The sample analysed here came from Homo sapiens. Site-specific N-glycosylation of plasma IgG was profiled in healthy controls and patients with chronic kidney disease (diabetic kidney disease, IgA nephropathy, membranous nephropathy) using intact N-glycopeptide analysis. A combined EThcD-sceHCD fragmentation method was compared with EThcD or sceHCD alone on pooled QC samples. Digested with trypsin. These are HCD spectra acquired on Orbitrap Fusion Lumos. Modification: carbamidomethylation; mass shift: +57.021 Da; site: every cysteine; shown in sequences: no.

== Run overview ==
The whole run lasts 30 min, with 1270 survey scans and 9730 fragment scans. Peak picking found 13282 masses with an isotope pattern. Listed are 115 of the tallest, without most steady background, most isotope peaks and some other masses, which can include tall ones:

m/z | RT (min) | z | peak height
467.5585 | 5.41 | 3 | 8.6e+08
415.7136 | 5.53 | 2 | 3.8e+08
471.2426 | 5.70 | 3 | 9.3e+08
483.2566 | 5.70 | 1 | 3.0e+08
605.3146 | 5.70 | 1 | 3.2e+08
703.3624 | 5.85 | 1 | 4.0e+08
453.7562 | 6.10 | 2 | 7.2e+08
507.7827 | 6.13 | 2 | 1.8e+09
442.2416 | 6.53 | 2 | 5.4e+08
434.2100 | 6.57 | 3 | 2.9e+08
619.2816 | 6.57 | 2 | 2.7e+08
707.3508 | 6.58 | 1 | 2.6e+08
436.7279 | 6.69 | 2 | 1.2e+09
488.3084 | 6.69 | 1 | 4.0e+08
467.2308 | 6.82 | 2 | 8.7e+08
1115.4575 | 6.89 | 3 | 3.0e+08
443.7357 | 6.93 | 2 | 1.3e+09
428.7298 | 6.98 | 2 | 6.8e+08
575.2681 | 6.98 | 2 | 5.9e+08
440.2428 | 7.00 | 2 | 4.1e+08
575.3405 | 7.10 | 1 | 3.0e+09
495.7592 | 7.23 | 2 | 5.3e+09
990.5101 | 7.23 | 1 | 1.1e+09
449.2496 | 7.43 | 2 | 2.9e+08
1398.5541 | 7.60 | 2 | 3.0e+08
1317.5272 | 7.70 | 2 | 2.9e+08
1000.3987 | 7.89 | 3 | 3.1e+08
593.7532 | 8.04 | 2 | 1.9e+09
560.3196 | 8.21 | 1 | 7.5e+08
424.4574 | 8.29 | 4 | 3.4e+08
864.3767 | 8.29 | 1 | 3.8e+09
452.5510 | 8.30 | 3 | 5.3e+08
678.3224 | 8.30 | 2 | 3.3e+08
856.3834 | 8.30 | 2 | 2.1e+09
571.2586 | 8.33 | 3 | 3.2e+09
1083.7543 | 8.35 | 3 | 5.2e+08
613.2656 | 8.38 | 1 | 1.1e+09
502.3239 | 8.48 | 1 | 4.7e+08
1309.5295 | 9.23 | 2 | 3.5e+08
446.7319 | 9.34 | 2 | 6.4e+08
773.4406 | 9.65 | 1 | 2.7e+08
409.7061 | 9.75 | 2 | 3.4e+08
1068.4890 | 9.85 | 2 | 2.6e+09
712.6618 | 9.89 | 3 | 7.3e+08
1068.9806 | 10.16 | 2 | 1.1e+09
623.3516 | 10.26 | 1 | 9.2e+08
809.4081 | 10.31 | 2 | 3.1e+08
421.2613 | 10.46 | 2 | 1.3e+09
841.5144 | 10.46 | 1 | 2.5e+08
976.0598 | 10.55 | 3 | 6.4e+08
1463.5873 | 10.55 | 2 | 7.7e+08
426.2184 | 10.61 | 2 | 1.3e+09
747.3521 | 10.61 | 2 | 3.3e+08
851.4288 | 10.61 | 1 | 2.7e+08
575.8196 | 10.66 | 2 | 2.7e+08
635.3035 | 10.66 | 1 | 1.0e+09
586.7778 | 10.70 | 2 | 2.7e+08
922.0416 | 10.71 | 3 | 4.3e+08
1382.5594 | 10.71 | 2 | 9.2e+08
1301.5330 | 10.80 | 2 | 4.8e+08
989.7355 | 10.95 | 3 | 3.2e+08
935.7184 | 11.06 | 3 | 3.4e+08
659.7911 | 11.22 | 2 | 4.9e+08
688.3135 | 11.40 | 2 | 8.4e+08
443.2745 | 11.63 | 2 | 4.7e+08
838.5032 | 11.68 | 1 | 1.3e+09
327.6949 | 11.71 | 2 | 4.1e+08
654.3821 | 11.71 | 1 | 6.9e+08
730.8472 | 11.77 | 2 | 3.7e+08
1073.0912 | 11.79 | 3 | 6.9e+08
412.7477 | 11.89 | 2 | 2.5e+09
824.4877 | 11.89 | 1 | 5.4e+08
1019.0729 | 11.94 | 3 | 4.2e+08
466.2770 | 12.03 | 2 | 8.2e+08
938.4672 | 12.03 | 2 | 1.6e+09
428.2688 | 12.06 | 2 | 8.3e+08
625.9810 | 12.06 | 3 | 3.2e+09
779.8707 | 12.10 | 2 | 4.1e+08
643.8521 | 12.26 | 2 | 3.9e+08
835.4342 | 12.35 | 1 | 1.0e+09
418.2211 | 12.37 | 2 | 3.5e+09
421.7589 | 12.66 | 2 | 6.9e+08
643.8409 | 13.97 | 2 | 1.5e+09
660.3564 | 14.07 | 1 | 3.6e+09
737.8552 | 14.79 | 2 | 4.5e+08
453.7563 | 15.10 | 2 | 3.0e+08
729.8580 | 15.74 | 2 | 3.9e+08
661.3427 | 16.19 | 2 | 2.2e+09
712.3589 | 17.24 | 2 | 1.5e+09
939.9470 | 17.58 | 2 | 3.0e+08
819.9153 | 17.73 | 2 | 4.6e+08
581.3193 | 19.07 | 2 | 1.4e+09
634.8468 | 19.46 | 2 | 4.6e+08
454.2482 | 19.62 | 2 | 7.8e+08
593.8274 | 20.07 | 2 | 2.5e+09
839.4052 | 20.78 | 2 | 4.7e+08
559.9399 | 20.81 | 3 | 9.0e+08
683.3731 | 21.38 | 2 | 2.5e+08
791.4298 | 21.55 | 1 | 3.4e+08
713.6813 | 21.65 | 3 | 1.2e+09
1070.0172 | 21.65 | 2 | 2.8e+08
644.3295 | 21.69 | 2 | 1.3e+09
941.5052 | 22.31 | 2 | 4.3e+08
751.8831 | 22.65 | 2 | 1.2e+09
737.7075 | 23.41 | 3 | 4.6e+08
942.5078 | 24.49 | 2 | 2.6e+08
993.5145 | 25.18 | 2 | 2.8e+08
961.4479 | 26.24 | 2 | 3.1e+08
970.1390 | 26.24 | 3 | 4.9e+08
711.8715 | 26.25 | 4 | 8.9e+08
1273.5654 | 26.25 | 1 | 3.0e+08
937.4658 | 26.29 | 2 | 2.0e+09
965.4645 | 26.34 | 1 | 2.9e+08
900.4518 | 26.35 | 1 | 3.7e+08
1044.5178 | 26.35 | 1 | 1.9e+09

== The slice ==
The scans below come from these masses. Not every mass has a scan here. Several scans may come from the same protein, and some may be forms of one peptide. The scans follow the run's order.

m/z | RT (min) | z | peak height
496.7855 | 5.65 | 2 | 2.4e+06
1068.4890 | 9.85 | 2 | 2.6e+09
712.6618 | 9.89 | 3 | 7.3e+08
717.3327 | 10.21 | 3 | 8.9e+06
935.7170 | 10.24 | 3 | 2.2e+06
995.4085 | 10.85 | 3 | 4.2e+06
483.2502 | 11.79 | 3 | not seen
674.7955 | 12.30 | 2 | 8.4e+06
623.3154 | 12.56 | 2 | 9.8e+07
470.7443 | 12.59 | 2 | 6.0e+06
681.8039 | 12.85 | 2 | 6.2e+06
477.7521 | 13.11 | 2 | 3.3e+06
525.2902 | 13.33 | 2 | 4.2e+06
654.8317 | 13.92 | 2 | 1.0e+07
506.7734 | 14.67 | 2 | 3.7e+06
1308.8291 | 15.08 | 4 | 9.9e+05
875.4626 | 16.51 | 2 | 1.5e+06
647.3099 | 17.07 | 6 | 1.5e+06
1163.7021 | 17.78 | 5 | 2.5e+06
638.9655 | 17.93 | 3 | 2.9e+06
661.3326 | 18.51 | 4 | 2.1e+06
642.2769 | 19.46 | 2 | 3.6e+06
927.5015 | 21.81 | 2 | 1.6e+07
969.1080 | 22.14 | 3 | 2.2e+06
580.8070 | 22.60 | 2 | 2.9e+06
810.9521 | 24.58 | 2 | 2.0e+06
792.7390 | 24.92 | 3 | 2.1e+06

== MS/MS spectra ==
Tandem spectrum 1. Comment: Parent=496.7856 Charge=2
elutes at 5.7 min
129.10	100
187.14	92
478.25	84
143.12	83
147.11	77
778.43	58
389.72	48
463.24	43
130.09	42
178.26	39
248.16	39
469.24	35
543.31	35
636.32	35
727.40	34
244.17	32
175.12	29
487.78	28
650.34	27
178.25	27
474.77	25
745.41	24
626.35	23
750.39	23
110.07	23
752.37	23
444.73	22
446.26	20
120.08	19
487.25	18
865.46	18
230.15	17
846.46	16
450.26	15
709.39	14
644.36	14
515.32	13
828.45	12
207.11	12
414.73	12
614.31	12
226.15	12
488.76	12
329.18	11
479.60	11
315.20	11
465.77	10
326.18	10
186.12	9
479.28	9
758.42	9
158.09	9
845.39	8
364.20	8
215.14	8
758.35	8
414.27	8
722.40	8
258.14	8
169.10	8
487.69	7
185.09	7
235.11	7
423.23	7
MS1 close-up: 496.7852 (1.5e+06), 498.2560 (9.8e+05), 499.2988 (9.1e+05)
Sequence: TLK(me)GETTTK
Chance of being right: 0.60
Alternatives: TLKGE(me)TTTK [0.25]
The peaks do not settle the modification site.
From: Immunoglobulin G-binding protein G (spg, P06654, Streptococcus sp.), a common contaminant
Matched peaks for the first candidate: 129.10 [y1-H2O]; 130.09 [y1-NH3]; 147.11 [y1]; 187.14 [a2]; 215.14 [b2]; 230.15 [y2-H2O]; 248.16 [y2]; 329.18 [int K(me)GE]; 364.20 [b7-H2O 2+]; 389.72 [y7 2+]; 414.27 [b4]; 414.73 [b8-H2O 2+]; 446.26 [y8 2+]; 450.26 [y4]; 487.78 [precursor-H2O 2+]; 515.32 [a5]; 543.31 [b5]; 626.35 [b6-H2O]; 636.32 [y6]; 644.36 [b6]; 727.40 [b7-H2O]; 745.41 [b7]; 778.43 [y7]; 828.45 [b8-H2O]; 846.46 [b8]

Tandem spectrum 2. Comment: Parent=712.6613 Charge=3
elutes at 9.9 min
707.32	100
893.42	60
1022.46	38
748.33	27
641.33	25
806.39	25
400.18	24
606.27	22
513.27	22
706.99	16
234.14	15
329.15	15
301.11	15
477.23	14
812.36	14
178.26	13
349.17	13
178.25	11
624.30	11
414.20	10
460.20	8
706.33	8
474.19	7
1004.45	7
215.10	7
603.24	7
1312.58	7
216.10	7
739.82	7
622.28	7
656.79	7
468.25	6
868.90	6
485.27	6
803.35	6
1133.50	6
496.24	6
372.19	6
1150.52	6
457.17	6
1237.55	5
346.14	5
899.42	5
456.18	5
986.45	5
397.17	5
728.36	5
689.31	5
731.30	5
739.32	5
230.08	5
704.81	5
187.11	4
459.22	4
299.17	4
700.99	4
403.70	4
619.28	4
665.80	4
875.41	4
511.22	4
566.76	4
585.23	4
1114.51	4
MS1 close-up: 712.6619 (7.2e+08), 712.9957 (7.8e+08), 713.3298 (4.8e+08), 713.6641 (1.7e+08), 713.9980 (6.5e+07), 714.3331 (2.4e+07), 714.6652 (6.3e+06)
Sequence: VDNALQSGNSQESVTEQDSK
Chance of being right: 0.99
From: Immunoglobulin kappa light chain (P0DOX7) (or a close relative)
Matched peaks: 187.11 [a2]; 215.10 [b2]; 216.10 [int QS]; 230.08 [int DN]; 234.14 [y2]; 299.17 [int NAL]; 301.11 [int DNA]; 329.15 [b3]; 346.14 [int SGNS]; 349.17 [y3]; 372.19 [a4]; 400.18 [b4]; 403.70 [y7 2+]; 414.20 [int DNAL]; 459.22 [y4-H2O]; 460.20 [y4-NH3]; 477.23 [y4]; 485.27 [a5]; 496.24 [b5-NH3]; 513.27 [b5]; 566.76 [y10-H2O 2+]; 606.27 [y5]; 619.28 [y11 2+]; 624.30 [b6-NH3]; 641.33 [b6]; 689.31 [y6-H2O]; 704.81 [y13 2+]; 706.99 [precursor-NH3 3+]; 707.32 [y6]; 728.36 [b7]; 739.32 [y14-H2O 2+]; 739.82 [y14-NH3 2+]; 748.33 [y14 2+]; 803.35 [y15-H2O 2+]; 806.39 [y7]; 812.36 [y15 2+]; 868.90 [y16 2+]; 875.41 [y8-H2O]; 893.42 [y8]; 899.42 [b9]; 986.45 [b10]; 1004.45 [y9-H2O]; 1022.46 [y9]; 1114.51 [b11]; 1133.50 [y10-NH3]; 1150.52 [y10]; 1237.55 [y11]; 1312.58 [b13-H2O]

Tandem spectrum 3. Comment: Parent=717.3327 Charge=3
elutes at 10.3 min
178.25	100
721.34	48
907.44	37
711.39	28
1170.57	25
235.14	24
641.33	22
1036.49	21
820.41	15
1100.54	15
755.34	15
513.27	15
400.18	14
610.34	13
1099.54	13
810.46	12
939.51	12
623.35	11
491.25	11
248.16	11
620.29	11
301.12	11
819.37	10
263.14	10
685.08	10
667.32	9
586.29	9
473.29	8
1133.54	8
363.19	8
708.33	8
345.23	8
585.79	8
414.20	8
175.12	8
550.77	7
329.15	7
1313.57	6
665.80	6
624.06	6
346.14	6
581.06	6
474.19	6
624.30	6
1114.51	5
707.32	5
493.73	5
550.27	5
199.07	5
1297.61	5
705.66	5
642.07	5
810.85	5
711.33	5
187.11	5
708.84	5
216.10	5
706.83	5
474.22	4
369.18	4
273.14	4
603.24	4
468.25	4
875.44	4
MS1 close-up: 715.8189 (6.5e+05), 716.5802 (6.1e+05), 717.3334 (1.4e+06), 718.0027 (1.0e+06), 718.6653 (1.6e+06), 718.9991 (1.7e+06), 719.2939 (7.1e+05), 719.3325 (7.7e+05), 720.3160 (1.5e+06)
Sequence: none found

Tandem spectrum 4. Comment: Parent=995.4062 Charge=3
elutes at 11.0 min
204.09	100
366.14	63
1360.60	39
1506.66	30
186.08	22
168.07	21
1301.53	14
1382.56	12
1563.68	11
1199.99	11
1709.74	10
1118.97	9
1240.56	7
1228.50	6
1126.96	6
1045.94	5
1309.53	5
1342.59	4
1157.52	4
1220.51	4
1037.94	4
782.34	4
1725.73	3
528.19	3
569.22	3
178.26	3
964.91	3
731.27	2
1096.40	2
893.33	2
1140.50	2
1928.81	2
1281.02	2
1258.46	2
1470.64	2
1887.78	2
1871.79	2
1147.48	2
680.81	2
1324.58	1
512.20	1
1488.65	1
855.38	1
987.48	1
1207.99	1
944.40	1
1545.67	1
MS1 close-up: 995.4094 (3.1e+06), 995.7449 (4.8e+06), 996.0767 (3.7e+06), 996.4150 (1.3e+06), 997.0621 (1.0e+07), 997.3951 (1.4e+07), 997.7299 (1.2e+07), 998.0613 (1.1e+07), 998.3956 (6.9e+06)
Sequence: not identified

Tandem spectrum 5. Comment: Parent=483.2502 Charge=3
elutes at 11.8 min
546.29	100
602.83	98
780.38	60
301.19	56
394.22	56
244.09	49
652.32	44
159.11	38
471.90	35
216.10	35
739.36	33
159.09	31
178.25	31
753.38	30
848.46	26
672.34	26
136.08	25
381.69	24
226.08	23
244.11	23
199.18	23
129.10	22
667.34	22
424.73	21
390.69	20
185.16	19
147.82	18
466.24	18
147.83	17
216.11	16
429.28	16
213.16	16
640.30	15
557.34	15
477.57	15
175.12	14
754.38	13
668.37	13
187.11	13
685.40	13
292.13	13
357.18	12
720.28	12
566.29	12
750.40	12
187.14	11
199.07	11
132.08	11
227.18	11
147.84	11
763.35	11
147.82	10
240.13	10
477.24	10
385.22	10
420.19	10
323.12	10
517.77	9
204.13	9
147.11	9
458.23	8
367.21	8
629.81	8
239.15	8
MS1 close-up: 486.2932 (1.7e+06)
Sequence: no peptide assigned

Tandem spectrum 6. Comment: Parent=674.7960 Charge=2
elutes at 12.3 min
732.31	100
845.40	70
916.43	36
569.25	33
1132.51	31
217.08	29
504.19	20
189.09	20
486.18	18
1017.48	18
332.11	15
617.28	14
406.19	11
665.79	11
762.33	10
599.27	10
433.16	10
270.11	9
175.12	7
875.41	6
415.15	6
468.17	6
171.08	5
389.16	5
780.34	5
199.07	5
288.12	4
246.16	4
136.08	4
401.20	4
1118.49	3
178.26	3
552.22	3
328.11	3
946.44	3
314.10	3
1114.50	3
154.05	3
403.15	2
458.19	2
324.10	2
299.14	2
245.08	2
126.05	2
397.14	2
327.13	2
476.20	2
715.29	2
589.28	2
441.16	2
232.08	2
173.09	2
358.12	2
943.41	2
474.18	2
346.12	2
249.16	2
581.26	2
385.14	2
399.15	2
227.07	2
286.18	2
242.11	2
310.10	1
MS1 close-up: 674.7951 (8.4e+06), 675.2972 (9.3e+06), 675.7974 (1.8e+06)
Sequence: SEDTALYYCAR
Chance of being right: 0.99
Matched peaks: 136.08 [imm(Y)]; 173.09 [int TA]; 175.12 [y1]; 189.09 [a2]; 199.07 [b2-H2O]; 217.08 [b2]; 227.07 [int ED-H2O]; 232.08 [int CA]; 245.08 [int ED]; 246.16 [y2]; 270.11 [int DTA-H2O]; 286.18 [int TAL]; 288.12 [int DTA]; 299.14 [int YY-CO]; 314.10 [b3-H2O]; 324.10 [int YC]; 327.13 [int YY]; 328.11 [int EDT-H2O]; 332.11 [b3]; 346.12 [int EDT]; 389.16 [y3-NH3]; 401.20 [int DTAL]; 406.19 [y3]; 415.15 [b4-H2O]; 433.16 [b4]; 476.20 [a5]; 486.18 [b5-H2O]; 504.19 [b5]; 552.22 [y4-NH3]; 569.25 [y4]; 589.28 [a6]; 599.27 [b6-H2O]; 617.28 [b6]; 665.79 [precursor-H2O 2+]; 715.29 [y5-NH3]; 732.31 [y5]; 762.33 [b7-H2O]; 780.34 [b7]; 845.40 [y6]; 916.43 [y7]; 943.41 [b8]; 1017.48 [y8]; 1114.50 [y9-H2O]; 1132.51 [y9]

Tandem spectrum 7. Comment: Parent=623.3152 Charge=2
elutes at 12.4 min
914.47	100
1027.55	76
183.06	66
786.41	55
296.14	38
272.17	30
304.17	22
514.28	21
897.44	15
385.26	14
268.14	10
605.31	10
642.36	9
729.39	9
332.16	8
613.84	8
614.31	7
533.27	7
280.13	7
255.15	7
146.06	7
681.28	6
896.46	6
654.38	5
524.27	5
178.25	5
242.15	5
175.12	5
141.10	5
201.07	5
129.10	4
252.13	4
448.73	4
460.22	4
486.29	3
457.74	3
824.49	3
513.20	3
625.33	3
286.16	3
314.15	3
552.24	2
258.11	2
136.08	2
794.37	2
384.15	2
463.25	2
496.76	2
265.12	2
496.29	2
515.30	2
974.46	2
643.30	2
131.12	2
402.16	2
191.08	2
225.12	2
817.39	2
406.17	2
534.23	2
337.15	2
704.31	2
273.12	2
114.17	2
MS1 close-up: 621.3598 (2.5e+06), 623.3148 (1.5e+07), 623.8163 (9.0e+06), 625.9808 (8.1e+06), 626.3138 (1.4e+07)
Sequence: W(diox)LQGSQELPR
Chance of being right: 0.90
From: Immunoglobulin alpha-2 heavy chain (P0DOX2) (or a close relative)
Matched peaks: 175.12 [y1]; 191.08 [a1]; 242.15 [int LQ]; 255.15 [y2-NH3]; 258.11 [int QE]; 272.17 [y2]; 273.12 [int QGS]; 304.17 [a2]; 314.15 [b2-H2O]; 332.16 [b2]; 385.26 [y3]; 402.16 [int GSQE]; 448.73 [y8-H2O 2+]; 457.74 [y8 2+]; 460.22 [b3]; 496.29 [y4-H2O]; 514.28 [y9 2+]; 614.31 [precursor-H2O 2+]; 625.33 [y5-NH3]; 642.36 [y5]; 729.39 [y6]; 786.41 [y7]; 896.46 [y8-H2O]; 897.44 [y8-NH3]; 914.47 [y8]; 974.46 [b8]; 1027.55 [y9]

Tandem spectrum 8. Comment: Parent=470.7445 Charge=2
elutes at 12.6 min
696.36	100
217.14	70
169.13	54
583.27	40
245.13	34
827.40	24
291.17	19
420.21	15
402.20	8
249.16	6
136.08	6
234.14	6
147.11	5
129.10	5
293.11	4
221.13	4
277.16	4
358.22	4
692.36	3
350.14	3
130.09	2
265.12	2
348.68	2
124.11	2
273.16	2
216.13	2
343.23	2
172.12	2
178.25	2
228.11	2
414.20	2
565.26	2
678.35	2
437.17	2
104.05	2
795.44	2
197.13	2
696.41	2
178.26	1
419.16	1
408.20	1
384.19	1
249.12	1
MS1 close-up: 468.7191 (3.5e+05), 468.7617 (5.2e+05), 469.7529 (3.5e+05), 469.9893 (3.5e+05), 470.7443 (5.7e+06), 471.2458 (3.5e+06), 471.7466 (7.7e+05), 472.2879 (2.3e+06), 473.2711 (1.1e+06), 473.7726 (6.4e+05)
Sequence: LMIYEGSK
Chance of being right: 0.99
From: Immunoglobulin lambda variable 2-23 (IGLV2-23, P01705)
Matched peaks: 104.05 [imm(M)]; 129.10 [y1-H2O]; 130.09 [y1-NH3]; 136.08 [imm(Y)]; 147.11 [y1]; 216.13 [y2-H2O]; 217.14 [a2]; 234.14 [y2]; 245.13 [b2]; 249.16 [int IY-CO]; 265.12 [int YE-CO]; 273.16 [y3-H2O]; 277.16 [int IY]; 291.17 [y3]; 293.11 [int YE]; 348.68 [y6 2+]; 350.14 [int YEG]; 358.22 [b3]; 402.20 [y4-H2O]; 408.20 [int MIY]; 414.20 [y7 2+]; 420.21 [y4]; 437.17 [int YEGS]; 565.26 [y5-H2O]; 583.27 [y5]; 678.35 [y6-H2O]; 696.36 [y6]; 827.40 [y7]

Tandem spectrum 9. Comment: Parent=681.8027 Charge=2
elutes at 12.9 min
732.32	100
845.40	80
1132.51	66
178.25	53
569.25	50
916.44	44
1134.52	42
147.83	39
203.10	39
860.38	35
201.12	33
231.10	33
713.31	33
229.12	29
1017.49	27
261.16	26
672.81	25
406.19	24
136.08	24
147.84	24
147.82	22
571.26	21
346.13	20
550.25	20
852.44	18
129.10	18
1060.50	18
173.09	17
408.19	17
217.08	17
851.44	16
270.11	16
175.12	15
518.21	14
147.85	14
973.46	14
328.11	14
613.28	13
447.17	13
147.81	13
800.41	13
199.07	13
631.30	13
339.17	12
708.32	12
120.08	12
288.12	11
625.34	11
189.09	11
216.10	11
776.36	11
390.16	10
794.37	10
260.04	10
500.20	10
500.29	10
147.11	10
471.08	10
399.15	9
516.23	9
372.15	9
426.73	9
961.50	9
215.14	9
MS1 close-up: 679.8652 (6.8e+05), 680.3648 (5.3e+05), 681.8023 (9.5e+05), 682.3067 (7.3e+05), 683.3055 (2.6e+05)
Against scan 6, the neutral mass is about 14.01 Da heavier. The peaks in common include that scan's y1, y3, y4, y5, y6, y7, y8 and y9. Moved by the same mass: scan 6's b2 to 231.10, b3 to 346.13, b4 to 447.17, b5 to 518.21, b6 to 631.30.
Sequence: SE(me)DTALYYCAR
Chance of being right: 0.85
Matched peaks: 136.08 [imm(Y)]; 173.09 [int TA]; 175.12 [y1]; 189.09 [int DT-CO]; 199.07 [int DT-H2O]; 203.10 [a2]; 217.08 [int DT]; 231.10 [b2]; 270.11 [int DTA-H2O]; 288.12 [int DTA]; 328.11 [b3-H2O]; 346.13 [b3]; 406.19 [y3]; 447.17 [b4]; 500.20 [b5-H2O]; 518.21 [b5]; 569.25 [y4]; 613.28 [b6-H2O]; 631.30 [b6]; 732.32 [y5]; 776.36 [b7-H2O]; 845.40 [y6]; 916.44 [y7]; 1017.49 [y8]; 1132.51 [y9]

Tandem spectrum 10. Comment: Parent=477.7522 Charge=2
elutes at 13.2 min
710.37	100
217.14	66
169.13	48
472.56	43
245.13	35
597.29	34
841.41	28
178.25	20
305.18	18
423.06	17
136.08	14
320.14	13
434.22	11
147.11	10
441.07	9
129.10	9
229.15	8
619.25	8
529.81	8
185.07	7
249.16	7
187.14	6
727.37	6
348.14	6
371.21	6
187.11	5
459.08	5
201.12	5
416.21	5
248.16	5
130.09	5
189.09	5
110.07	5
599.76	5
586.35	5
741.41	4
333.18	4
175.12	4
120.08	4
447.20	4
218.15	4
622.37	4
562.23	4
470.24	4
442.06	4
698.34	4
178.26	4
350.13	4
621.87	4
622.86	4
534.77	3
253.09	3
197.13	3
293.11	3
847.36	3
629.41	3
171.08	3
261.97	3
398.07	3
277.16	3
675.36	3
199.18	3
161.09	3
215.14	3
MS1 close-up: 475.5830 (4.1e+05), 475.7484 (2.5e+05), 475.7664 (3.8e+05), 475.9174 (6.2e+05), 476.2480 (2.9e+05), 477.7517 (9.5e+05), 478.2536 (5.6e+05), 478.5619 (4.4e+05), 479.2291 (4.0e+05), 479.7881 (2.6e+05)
Sequence: not identified

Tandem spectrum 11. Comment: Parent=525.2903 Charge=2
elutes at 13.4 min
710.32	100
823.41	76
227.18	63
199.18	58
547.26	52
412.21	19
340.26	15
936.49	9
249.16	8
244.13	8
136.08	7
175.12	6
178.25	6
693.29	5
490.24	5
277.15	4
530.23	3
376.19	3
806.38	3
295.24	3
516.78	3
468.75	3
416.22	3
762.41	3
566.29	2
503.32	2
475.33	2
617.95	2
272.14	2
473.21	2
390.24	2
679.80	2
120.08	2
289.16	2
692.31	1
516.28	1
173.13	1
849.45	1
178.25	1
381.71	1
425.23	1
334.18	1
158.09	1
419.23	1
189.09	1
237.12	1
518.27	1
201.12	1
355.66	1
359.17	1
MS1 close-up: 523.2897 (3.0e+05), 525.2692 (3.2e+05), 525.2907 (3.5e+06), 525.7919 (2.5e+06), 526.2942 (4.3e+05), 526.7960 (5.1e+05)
Sequence: LLIYGNSNR
Chance of being right: 0.99
From: Immunoglobulin lambda variable 1-40 (IGLV1-40, P01703) (or a close relative)
Matched peaks: 136.08 [imm(Y)]; 158.09 [y1-NH3]; 175.12 [y1]; 199.18 [a2]; 227.18 [b2]; 249.16 [int IY-CO]; 272.14 [y2-NH3]; 277.15 [int IY]; 289.16 [y2]; 334.18 [int IYG]; 340.26 [b3]; 355.66 [y6 2+]; 359.17 [y3-NH3]; 376.19 [y3]; 390.24 [int LIY]; 412.21 [y7 2+]; 468.75 [y8 2+]; 473.21 [y4-NH3]; 475.33 [a4]; 490.24 [y4]; 503.32 [b4]; 516.28 [precursor-H2O 2+]; 516.78 [precursor-NH3 2+]; 530.23 [y5-NH3]; 547.26 [y5]; 692.31 [y6-H2O]; 693.29 [y6-NH3]; 710.32 [y6]; 806.38 [y7-NH3]; 823.41 [y7]; 936.49 [y8]

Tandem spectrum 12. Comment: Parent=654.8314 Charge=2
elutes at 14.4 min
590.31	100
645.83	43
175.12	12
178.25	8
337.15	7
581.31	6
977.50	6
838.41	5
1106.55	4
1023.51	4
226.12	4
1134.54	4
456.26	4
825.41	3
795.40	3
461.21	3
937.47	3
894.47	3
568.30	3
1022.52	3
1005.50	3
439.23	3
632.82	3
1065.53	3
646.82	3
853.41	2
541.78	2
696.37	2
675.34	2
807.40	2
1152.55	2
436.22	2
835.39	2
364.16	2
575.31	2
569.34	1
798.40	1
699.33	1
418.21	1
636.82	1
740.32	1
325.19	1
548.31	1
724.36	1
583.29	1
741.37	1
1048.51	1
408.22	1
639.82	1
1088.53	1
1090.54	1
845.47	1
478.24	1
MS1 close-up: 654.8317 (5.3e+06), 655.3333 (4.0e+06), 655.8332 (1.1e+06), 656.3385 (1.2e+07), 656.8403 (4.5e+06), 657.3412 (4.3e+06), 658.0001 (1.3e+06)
Sequence: no confident match

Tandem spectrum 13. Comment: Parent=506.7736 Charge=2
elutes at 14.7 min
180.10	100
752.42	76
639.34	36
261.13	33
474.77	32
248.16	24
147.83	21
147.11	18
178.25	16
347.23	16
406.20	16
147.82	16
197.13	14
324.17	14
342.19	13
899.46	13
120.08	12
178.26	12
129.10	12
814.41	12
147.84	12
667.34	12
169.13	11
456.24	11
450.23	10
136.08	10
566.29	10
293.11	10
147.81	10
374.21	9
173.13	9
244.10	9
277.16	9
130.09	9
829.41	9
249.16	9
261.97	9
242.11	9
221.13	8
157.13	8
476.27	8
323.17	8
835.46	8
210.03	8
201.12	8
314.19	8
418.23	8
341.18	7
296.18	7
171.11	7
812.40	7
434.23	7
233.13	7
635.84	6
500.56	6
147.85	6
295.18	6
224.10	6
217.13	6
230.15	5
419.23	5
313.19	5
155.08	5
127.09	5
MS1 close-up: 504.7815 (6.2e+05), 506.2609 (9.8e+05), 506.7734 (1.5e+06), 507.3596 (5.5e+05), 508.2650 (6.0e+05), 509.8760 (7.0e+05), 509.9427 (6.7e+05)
Sequence: no peptide assigned

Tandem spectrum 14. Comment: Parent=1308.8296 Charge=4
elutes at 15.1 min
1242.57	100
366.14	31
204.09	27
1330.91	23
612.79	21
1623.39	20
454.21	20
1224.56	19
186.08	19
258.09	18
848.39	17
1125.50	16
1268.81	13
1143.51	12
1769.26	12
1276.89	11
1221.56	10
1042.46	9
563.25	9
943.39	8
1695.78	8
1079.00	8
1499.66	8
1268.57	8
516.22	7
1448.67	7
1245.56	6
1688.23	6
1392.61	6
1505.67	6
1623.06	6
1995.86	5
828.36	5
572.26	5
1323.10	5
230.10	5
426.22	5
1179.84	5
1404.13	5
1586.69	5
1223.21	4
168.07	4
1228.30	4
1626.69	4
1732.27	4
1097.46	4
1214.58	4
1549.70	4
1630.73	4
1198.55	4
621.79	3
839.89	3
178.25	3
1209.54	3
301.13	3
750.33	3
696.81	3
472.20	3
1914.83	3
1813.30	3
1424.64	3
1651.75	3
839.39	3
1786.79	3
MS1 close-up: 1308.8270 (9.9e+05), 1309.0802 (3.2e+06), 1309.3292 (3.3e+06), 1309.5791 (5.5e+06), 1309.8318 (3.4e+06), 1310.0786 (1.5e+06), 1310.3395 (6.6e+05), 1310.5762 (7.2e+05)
Sequence: unknown

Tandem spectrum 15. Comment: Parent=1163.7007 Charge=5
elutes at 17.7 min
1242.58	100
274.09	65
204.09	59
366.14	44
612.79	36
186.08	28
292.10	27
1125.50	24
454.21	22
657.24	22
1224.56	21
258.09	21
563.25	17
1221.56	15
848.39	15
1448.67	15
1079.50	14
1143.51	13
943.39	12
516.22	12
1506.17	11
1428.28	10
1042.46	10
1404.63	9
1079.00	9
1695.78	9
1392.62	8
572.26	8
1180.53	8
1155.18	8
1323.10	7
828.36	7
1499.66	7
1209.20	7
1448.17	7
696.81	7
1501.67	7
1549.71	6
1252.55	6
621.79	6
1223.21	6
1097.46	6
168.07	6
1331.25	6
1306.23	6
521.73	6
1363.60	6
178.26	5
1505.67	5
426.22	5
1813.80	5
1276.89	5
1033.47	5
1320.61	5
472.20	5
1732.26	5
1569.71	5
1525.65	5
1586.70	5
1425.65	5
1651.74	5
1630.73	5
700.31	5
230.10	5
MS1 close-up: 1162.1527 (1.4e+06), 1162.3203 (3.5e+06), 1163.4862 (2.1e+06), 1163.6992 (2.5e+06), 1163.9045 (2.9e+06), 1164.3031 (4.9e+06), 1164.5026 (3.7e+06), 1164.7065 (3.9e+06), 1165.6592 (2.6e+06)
Sequence: not identified

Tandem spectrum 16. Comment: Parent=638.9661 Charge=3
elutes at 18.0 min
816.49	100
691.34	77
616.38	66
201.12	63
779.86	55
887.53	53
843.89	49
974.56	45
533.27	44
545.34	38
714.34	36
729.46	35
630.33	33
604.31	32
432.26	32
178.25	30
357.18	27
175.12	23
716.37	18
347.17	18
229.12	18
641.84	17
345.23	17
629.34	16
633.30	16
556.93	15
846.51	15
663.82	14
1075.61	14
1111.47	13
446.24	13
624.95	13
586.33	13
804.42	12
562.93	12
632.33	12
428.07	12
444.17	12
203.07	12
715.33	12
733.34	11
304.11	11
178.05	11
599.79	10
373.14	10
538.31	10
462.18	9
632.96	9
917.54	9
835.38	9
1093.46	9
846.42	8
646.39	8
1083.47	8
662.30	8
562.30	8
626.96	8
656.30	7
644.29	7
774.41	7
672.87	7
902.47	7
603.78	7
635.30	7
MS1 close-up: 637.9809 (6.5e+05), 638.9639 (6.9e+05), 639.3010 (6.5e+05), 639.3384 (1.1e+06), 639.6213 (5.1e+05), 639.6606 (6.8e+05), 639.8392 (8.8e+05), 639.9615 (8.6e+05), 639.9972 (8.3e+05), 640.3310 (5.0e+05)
Sequence: no reliable match

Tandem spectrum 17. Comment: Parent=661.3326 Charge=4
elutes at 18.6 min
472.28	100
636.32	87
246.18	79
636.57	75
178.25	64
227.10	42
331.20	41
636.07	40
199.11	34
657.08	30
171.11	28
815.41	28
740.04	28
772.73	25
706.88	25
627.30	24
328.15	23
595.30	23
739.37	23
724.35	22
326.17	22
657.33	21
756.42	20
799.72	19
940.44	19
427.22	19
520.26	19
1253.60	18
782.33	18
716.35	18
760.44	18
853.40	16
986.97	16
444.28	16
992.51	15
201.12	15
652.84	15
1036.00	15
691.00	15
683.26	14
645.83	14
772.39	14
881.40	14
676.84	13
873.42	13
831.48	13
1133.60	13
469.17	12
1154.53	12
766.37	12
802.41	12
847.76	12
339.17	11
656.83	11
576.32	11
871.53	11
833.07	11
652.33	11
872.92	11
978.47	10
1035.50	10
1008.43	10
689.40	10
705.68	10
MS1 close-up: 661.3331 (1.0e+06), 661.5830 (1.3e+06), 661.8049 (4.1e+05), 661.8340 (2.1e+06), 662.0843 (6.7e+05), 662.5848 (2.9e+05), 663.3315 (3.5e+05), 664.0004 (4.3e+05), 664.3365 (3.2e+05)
Sequence: M(ox)ISRTPEVTCVVVDVSHEDPEVK
Chance of being right: 0.75
Alternatives: MISRTP(ox)EVTCVVVDVSHEDPEVK [0.15]
The peaks do not settle the modification site.
From: Immunoglobulin gamma-1 heavy chain (P0DOX5) (or a close relative)
Matched peaks for the first candidate: 246.18 [y2]; 326.17 [int PEV]; 328.15 [int TPE]; 427.22 [int TPEV]; 469.17 [int SHED]; 472.28 [y4]; 520.26 [y9 2+]; 627.30 [y11 2+]; 656.83 [precursor-H2O 4+]; 657.08 [precursor-H2O 4+ M+1]; 657.33 [precursor-H2O 4+ M+2]; 676.84 [y12 2+]; 716.35 [y6]; 853.40 [y7]; 940.44 [y8]; 1154.53 [y10]; 1253.60 [y11]

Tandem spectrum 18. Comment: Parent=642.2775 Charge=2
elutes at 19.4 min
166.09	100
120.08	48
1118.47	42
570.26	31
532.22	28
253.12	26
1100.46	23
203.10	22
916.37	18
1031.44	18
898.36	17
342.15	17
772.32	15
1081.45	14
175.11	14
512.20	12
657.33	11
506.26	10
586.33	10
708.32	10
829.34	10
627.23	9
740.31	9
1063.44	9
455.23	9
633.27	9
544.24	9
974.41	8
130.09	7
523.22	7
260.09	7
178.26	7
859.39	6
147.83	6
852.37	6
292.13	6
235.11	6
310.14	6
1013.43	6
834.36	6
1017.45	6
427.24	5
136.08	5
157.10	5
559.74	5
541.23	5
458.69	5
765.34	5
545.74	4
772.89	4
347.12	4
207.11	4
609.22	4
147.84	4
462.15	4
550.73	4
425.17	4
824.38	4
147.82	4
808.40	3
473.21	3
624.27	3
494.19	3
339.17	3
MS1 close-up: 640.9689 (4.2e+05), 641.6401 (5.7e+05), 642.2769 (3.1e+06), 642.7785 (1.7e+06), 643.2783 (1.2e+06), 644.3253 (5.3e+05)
Sequence: TTPPM(ox)LDSDGSF
Chance of being right: 0.65
Alternatives: TTP(ox)PMLDSDGSF [0.15]; TTPP(ox)MLDSDGSF [0.15]
The peaks do not settle the modification site.
From: Immunoglobulin heavy constant gamma 2 (IGHG2, P01859) (or a close relative)
Matched peaks for the first candidate: 120.08 [imm(F)]; 166.09 [y1]; 175.11 [a2]; 203.10 [b2]; 235.11 [y2-H2O]; 253.12 [y2]; 260.09 [int SDG]; 292.13 [y3-H2O]; 310.14 [y3]; 342.15 [int PPM(ox)]; 347.12 [int SDGS]; 425.17 [y4]; 455.23 [int PPM(ox)L]; 473.21 [int PM(ox)LD]; 494.19 [y5-H2O]; 512.20 [y5]; 544.24 [b5]; 570.26 [int PPM(ox)LD]; 609.22 [y6-H2O]; 627.23 [y6]; 633.27 [precursor-H2O 2+]; 657.33 [b6]; 740.31 [y7]; 859.39 [b8]; 974.41 [b9]; 1013.43 [b10-H2O]; 1017.45 [y10-CH4SO]; 1031.44 [b10]; 1063.44 [y10-H2O]; 1081.45 [y10]; 1100.46 [b11-H2O]; 1118.47 [b11]

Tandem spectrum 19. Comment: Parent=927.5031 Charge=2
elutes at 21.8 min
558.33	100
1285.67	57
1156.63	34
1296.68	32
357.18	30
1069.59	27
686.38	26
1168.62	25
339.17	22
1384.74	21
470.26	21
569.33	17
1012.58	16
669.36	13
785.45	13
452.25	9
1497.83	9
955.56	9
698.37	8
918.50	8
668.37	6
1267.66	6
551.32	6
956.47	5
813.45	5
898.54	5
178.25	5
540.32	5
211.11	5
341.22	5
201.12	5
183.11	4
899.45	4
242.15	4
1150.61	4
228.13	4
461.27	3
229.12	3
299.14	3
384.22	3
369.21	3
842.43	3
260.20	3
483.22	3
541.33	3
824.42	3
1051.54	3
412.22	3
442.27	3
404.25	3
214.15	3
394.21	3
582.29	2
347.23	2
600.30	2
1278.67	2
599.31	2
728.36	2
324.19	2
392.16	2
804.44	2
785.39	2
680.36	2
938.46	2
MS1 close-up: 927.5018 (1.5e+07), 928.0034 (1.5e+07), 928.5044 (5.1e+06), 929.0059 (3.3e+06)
Sequence: unassigned

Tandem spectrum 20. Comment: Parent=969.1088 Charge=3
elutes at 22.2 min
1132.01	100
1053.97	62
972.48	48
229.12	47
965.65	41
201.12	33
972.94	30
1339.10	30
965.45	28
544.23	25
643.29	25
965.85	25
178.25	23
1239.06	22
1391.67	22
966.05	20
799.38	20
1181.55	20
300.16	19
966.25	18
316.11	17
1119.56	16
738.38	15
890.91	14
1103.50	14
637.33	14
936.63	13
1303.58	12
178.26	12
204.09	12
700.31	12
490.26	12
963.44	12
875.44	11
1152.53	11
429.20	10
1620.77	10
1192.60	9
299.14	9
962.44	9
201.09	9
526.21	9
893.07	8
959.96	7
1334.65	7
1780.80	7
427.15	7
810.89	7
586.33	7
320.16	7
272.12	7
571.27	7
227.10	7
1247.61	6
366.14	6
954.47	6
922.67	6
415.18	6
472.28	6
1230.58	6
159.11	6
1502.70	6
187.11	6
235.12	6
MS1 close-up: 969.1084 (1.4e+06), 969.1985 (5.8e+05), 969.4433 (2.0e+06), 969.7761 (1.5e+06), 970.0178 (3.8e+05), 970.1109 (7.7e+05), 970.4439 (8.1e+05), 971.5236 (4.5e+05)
Sequence: DIGEEMLLHAFEGYNVCIFAYGQTGA
Chance of being right: 0.45
From: Kinesin-like protein KIF1C (KIF1C, O43896), if the peptide is right
Matched peaks: 201.12 [a2]; 229.12 [b2]; 415.18 [b4]; 526.21 [b5-H2O]; 544.23 [b5]; 893.07 [y24 3+]; 963.44 [precursor-NH3 3+]; 1181.55 [y21 2+]; 1339.10 [y24 2+]

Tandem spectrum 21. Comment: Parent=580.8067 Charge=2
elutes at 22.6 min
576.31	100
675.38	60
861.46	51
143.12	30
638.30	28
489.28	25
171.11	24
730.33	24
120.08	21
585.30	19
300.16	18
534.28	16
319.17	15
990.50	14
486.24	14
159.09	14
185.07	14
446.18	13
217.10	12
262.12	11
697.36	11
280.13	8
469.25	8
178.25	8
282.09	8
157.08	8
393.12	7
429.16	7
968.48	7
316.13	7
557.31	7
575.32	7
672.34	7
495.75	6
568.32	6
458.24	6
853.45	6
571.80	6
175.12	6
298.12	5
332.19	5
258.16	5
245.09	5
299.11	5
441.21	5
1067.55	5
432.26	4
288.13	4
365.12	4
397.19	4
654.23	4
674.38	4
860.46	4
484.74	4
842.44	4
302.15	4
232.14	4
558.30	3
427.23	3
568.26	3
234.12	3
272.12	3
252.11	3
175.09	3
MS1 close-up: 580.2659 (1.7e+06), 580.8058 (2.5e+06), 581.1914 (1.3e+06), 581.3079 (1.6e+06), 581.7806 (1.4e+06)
Sequence: GLEWVSAIGTAG
Chance of being right: 0.35
From: Immunoglobulin heavy variable 3-13 (IGHV3-13, P01766), if the peptide is right
Matched peaks: 143.12 [a2]; 159.09 [imm(W)]; 171.11 [b2]; 300.16 [b3]; 458.24 [a4]; 486.24 [b4]; 557.31 [a5]; 571.80 [precursor-H2O 2+]; 585.30 [b5]; 672.34 [b6]; 990.50 [y10]; 1067.55 [b11-H2O]

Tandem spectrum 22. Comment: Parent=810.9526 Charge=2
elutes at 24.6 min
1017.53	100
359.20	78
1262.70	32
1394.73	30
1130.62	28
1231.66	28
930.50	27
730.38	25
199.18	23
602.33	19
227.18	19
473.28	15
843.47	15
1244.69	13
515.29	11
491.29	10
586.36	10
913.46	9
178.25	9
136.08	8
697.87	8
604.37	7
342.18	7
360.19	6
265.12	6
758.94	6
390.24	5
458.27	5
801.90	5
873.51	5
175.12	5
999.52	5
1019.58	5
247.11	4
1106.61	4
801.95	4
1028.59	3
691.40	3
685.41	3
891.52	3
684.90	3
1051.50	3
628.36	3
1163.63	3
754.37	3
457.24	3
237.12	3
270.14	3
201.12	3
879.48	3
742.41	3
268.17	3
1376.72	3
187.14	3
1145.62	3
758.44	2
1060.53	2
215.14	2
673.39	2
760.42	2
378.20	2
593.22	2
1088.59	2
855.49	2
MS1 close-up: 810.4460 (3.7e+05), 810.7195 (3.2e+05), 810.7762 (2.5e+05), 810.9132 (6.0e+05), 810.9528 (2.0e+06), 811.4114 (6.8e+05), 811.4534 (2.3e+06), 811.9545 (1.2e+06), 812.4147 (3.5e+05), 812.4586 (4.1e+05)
Sequence: LIYKASTLESGVPSR
Chance of being right: 0.99
Matched peaks: 136.08 [imm(Y)]; 175.12 [y1]; 187.14 [int TL-CO]; 199.18 [a2]; 215.14 [int TL]; 227.18 [b2]; 342.18 [y3-NH3]; 359.20 [y3]; 390.24 [b3]; 458.27 [y4]; 515.29 [y5]; 602.33 [y6]; 697.87 [y13 2+]; 760.42 [b7-NH3]; 801.95 [precursor-H2O 2+]; 873.51 [b8-NH3]; 1019.58 [b9]; 1088.59 [b10-H2O]; 1106.61 [b10]; 1145.62 [b11-H2O]; 1163.63 [b11]; 1231.66 [y12]; 1244.69 [b12-H2O]; 1262.70 [b12]; 1376.72 [y13-H2O]; 1394.73 [y13]

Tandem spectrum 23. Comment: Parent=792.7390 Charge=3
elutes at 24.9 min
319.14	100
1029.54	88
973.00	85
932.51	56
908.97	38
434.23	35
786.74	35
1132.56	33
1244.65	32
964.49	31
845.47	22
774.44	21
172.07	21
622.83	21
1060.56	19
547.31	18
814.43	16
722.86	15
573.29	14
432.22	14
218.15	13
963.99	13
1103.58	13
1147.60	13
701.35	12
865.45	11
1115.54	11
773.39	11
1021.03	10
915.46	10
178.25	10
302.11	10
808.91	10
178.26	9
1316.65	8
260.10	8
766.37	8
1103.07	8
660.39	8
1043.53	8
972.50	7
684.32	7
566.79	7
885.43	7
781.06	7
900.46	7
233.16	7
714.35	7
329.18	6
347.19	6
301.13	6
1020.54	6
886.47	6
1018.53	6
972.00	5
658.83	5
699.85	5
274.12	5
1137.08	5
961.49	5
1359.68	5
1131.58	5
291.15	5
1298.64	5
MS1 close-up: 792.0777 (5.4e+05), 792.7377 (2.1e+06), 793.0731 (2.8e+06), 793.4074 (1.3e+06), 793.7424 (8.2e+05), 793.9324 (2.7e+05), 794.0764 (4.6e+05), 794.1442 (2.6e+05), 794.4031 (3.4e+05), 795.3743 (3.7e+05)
Sequence: NGFIQSLKD(me)DPSQSTNVLGE(me)AK
Chance of being right: 0.55
Alternatives: NGFIQSLK(me)DDPSQSTNVLGE(me)AK [0.20]; NGFIQSLKDD(me)PSQSTNVLGE(me)AK [0.15]
The peaks do not settle the modification site.
From: Immunoglobulin G-binding protein A (spa, P38507, Staphylococcus aureus), a common contaminant
Matched peaks for the first candidate: 172.07 [b2]; 218.15 [y2]; 291.15 [a3]; 301.13 [b3-H2O]; 302.11 [b3-NH3]; 319.14 [b3]; 329.18 [int IQS]; 432.22 [b4]; 566.79 [b10 2+]; 622.83 [y12 2+]; 658.83 [b12 2+]; 722.86 [b13 2+]; 766.37 [b14 2+]; 786.74 [precursor-H2O 3+]; 808.91 [y15 2+]; 845.47 [y8]; 865.45 [y16 2+]; 900.46 [y17-NH3 2+]; 908.97 [y17 2+]; 932.51 [y9]; 963.99 [y18-H2O 2+]; 964.49 [y18-NH3 2+]; 973.00 [y18 2+]; 1020.54 [y19-H2O 2+]; 1021.03 [y19-NH3 2+]; 1029.54 [y19 2+]; 1043.53 [y10-NH3]; 1060.56 [y10]; 1103.07 [y20 2+]; 1103.58 [y20 2+ M+1]; 1115.54 [b21 2+]; 1131.58 [y21 2+]; 1132.56 [b10]; 1147.60 [y11]; 1244.65 [y12]; 1298.64 [b12-H2O]; 1316.65 [b12]; 1359.68 [y13]

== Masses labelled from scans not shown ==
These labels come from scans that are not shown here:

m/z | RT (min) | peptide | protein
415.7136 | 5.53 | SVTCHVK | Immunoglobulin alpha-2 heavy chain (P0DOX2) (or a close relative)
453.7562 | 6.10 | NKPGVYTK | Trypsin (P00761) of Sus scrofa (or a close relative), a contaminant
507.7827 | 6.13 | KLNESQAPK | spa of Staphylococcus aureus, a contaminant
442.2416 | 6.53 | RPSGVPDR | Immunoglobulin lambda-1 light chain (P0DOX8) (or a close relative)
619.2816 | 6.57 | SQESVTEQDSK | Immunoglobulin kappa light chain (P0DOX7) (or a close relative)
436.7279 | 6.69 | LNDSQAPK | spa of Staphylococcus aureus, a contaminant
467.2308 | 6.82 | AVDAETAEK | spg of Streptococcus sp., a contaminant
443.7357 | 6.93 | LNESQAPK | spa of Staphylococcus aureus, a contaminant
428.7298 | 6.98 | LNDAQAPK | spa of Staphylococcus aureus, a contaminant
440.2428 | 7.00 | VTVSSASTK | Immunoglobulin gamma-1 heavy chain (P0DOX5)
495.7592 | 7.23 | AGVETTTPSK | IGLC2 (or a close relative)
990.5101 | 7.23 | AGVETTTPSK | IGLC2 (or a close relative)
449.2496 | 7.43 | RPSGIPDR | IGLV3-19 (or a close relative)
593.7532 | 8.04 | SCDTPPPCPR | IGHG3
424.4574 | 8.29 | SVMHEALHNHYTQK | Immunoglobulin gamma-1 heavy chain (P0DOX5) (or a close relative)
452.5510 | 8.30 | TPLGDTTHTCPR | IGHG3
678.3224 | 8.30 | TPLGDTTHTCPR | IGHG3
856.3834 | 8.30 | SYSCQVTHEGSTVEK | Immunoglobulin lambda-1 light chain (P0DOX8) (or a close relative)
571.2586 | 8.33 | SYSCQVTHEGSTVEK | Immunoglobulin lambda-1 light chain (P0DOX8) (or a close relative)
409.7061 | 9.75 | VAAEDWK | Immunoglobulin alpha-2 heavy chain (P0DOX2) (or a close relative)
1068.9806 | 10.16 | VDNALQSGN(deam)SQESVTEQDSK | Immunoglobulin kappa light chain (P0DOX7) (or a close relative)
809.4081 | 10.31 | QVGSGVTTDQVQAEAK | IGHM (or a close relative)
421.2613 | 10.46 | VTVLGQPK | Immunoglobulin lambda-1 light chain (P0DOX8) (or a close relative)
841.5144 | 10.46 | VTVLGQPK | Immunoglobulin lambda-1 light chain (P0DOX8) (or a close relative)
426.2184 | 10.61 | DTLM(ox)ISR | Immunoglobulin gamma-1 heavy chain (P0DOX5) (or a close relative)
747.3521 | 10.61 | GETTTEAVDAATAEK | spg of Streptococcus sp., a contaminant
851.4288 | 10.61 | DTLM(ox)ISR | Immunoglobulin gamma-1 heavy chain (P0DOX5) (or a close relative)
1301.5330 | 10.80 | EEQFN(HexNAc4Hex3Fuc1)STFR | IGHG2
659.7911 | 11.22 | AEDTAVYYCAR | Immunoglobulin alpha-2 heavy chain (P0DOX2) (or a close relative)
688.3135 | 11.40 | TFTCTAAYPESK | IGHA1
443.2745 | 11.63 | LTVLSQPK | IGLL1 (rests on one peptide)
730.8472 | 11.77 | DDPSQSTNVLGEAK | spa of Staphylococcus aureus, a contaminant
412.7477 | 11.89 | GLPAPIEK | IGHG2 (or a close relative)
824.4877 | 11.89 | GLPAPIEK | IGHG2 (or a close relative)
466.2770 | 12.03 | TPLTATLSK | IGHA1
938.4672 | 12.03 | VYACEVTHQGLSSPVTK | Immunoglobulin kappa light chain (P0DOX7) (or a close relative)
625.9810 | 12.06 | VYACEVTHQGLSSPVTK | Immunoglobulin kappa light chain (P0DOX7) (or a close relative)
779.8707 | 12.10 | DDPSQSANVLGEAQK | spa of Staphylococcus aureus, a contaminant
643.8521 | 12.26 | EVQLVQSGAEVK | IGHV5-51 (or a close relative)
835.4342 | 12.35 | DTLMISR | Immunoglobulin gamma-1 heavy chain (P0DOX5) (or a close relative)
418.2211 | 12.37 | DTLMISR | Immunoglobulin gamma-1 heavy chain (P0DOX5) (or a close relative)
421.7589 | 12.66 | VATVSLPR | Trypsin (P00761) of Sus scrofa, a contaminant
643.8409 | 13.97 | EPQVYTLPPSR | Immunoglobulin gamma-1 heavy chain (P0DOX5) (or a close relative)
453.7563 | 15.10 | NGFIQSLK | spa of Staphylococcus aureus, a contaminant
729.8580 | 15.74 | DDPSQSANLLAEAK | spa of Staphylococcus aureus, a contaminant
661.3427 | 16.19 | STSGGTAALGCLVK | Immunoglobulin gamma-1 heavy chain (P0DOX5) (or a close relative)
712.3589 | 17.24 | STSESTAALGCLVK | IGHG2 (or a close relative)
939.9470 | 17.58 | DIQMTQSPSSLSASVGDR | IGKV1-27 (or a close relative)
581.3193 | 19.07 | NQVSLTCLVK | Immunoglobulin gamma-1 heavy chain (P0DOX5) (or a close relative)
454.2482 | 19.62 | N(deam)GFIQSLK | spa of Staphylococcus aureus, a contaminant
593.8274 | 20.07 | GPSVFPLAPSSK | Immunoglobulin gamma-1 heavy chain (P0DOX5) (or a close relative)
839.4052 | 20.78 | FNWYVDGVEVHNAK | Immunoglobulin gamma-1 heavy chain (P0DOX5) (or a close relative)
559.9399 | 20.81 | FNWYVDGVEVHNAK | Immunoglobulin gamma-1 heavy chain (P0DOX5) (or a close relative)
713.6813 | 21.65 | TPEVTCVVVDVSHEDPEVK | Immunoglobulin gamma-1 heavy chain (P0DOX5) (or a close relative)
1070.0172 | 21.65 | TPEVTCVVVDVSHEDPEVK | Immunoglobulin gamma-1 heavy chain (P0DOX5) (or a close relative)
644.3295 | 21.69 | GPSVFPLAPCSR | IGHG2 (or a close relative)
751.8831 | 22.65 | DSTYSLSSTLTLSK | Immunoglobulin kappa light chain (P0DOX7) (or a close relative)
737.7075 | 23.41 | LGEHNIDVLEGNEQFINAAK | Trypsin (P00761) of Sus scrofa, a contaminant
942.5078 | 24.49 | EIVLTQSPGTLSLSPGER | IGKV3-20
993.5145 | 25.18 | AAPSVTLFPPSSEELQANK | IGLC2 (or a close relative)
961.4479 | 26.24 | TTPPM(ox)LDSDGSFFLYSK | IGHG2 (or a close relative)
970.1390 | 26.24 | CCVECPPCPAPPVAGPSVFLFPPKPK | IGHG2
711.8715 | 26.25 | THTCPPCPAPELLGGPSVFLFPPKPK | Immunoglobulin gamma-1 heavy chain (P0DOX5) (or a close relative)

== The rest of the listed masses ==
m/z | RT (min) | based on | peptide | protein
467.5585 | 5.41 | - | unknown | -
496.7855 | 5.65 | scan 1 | TLK(me)GETTTK (site uncertain) | spg of Streptococcus sp., a contaminant
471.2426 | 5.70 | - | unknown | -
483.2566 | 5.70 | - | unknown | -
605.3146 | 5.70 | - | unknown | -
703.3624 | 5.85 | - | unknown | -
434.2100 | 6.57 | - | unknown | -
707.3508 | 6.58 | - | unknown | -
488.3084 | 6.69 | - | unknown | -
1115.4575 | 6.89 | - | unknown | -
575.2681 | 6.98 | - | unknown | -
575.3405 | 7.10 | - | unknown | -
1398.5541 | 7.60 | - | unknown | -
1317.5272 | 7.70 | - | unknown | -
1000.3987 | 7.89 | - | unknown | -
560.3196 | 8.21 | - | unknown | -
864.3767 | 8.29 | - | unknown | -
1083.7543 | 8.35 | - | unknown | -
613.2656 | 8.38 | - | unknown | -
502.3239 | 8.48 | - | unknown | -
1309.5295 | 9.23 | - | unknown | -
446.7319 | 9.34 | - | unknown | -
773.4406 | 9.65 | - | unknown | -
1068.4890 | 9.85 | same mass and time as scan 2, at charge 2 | VDNALQSGNSQESVTEQDSK | Immunoglobulin kappa light chain (P0DOX7) (or a close relative)
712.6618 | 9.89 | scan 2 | VDNALQSGNSQESVTEQDSK | Immunoglobulin kappa light chain (P0DOX7) (or a close relative)
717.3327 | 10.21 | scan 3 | unknown | -
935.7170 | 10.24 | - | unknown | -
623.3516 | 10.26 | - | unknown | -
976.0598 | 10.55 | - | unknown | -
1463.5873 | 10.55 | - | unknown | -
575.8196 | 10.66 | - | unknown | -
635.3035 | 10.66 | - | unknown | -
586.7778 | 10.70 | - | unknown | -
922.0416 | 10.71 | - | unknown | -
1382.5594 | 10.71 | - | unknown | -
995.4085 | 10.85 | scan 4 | unknown | -
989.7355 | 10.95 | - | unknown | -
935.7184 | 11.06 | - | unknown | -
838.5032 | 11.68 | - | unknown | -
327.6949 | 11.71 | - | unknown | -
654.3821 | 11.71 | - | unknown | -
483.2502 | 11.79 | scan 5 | unknown | -
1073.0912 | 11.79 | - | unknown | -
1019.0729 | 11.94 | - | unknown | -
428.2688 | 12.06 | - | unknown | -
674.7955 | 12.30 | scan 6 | SEDTALYYCAR | -
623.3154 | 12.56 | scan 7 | W(diox)LQGSQELPR | Immunoglobulin alpha-2 heavy chain (P0DOX2) (or a close relative)
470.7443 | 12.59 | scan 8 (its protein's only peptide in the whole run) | LMIYEGSK | IGLV2-23 (rests on one peptide)
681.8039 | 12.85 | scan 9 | SE(me)DTALYYCAR | -
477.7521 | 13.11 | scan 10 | unknown | -
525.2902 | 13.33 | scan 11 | LLIYGNSNR | IGLV1-40 (or a close relative)
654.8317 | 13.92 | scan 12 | unknown | -
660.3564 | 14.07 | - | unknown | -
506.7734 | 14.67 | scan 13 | unknown | -
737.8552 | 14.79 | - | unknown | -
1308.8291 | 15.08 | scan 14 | unknown | -
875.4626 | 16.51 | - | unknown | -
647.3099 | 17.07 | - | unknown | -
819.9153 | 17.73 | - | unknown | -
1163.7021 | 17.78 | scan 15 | unknown | -
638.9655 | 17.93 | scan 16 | unknown | -
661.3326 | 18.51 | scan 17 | M(ox)ISRTPEVTCVVVDVSHEDPEVK (site uncertain) | Immunoglobulin gamma-1 heavy chain (P0DOX5) (or a close relative)
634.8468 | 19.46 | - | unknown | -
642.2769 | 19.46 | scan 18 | TTPPM(ox)LDSDGSF (site uncertain) | IGHG2 (or a close relative)
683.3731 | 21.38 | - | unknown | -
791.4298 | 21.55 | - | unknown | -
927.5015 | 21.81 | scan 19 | unknown | -
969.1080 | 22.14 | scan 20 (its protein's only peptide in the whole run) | DIGEEMLLHAFEGYNVCIFAYGQTGA (only a guess) | KIF1C, if the peptide is right (rests on one peptide)
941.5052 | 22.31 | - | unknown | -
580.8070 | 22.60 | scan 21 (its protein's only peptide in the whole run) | GLEWVSAIGTAG (only a guess) | IGHV3-13, if the peptide is right (rests on one peptide)
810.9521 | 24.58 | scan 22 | LIYKASTLESGVPSR | -
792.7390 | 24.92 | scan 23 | NGFIQSLKD(me)DPSQSTNVLGE(me)AK (site uncertain) | spa of Staphylococcus aureus, a contaminant
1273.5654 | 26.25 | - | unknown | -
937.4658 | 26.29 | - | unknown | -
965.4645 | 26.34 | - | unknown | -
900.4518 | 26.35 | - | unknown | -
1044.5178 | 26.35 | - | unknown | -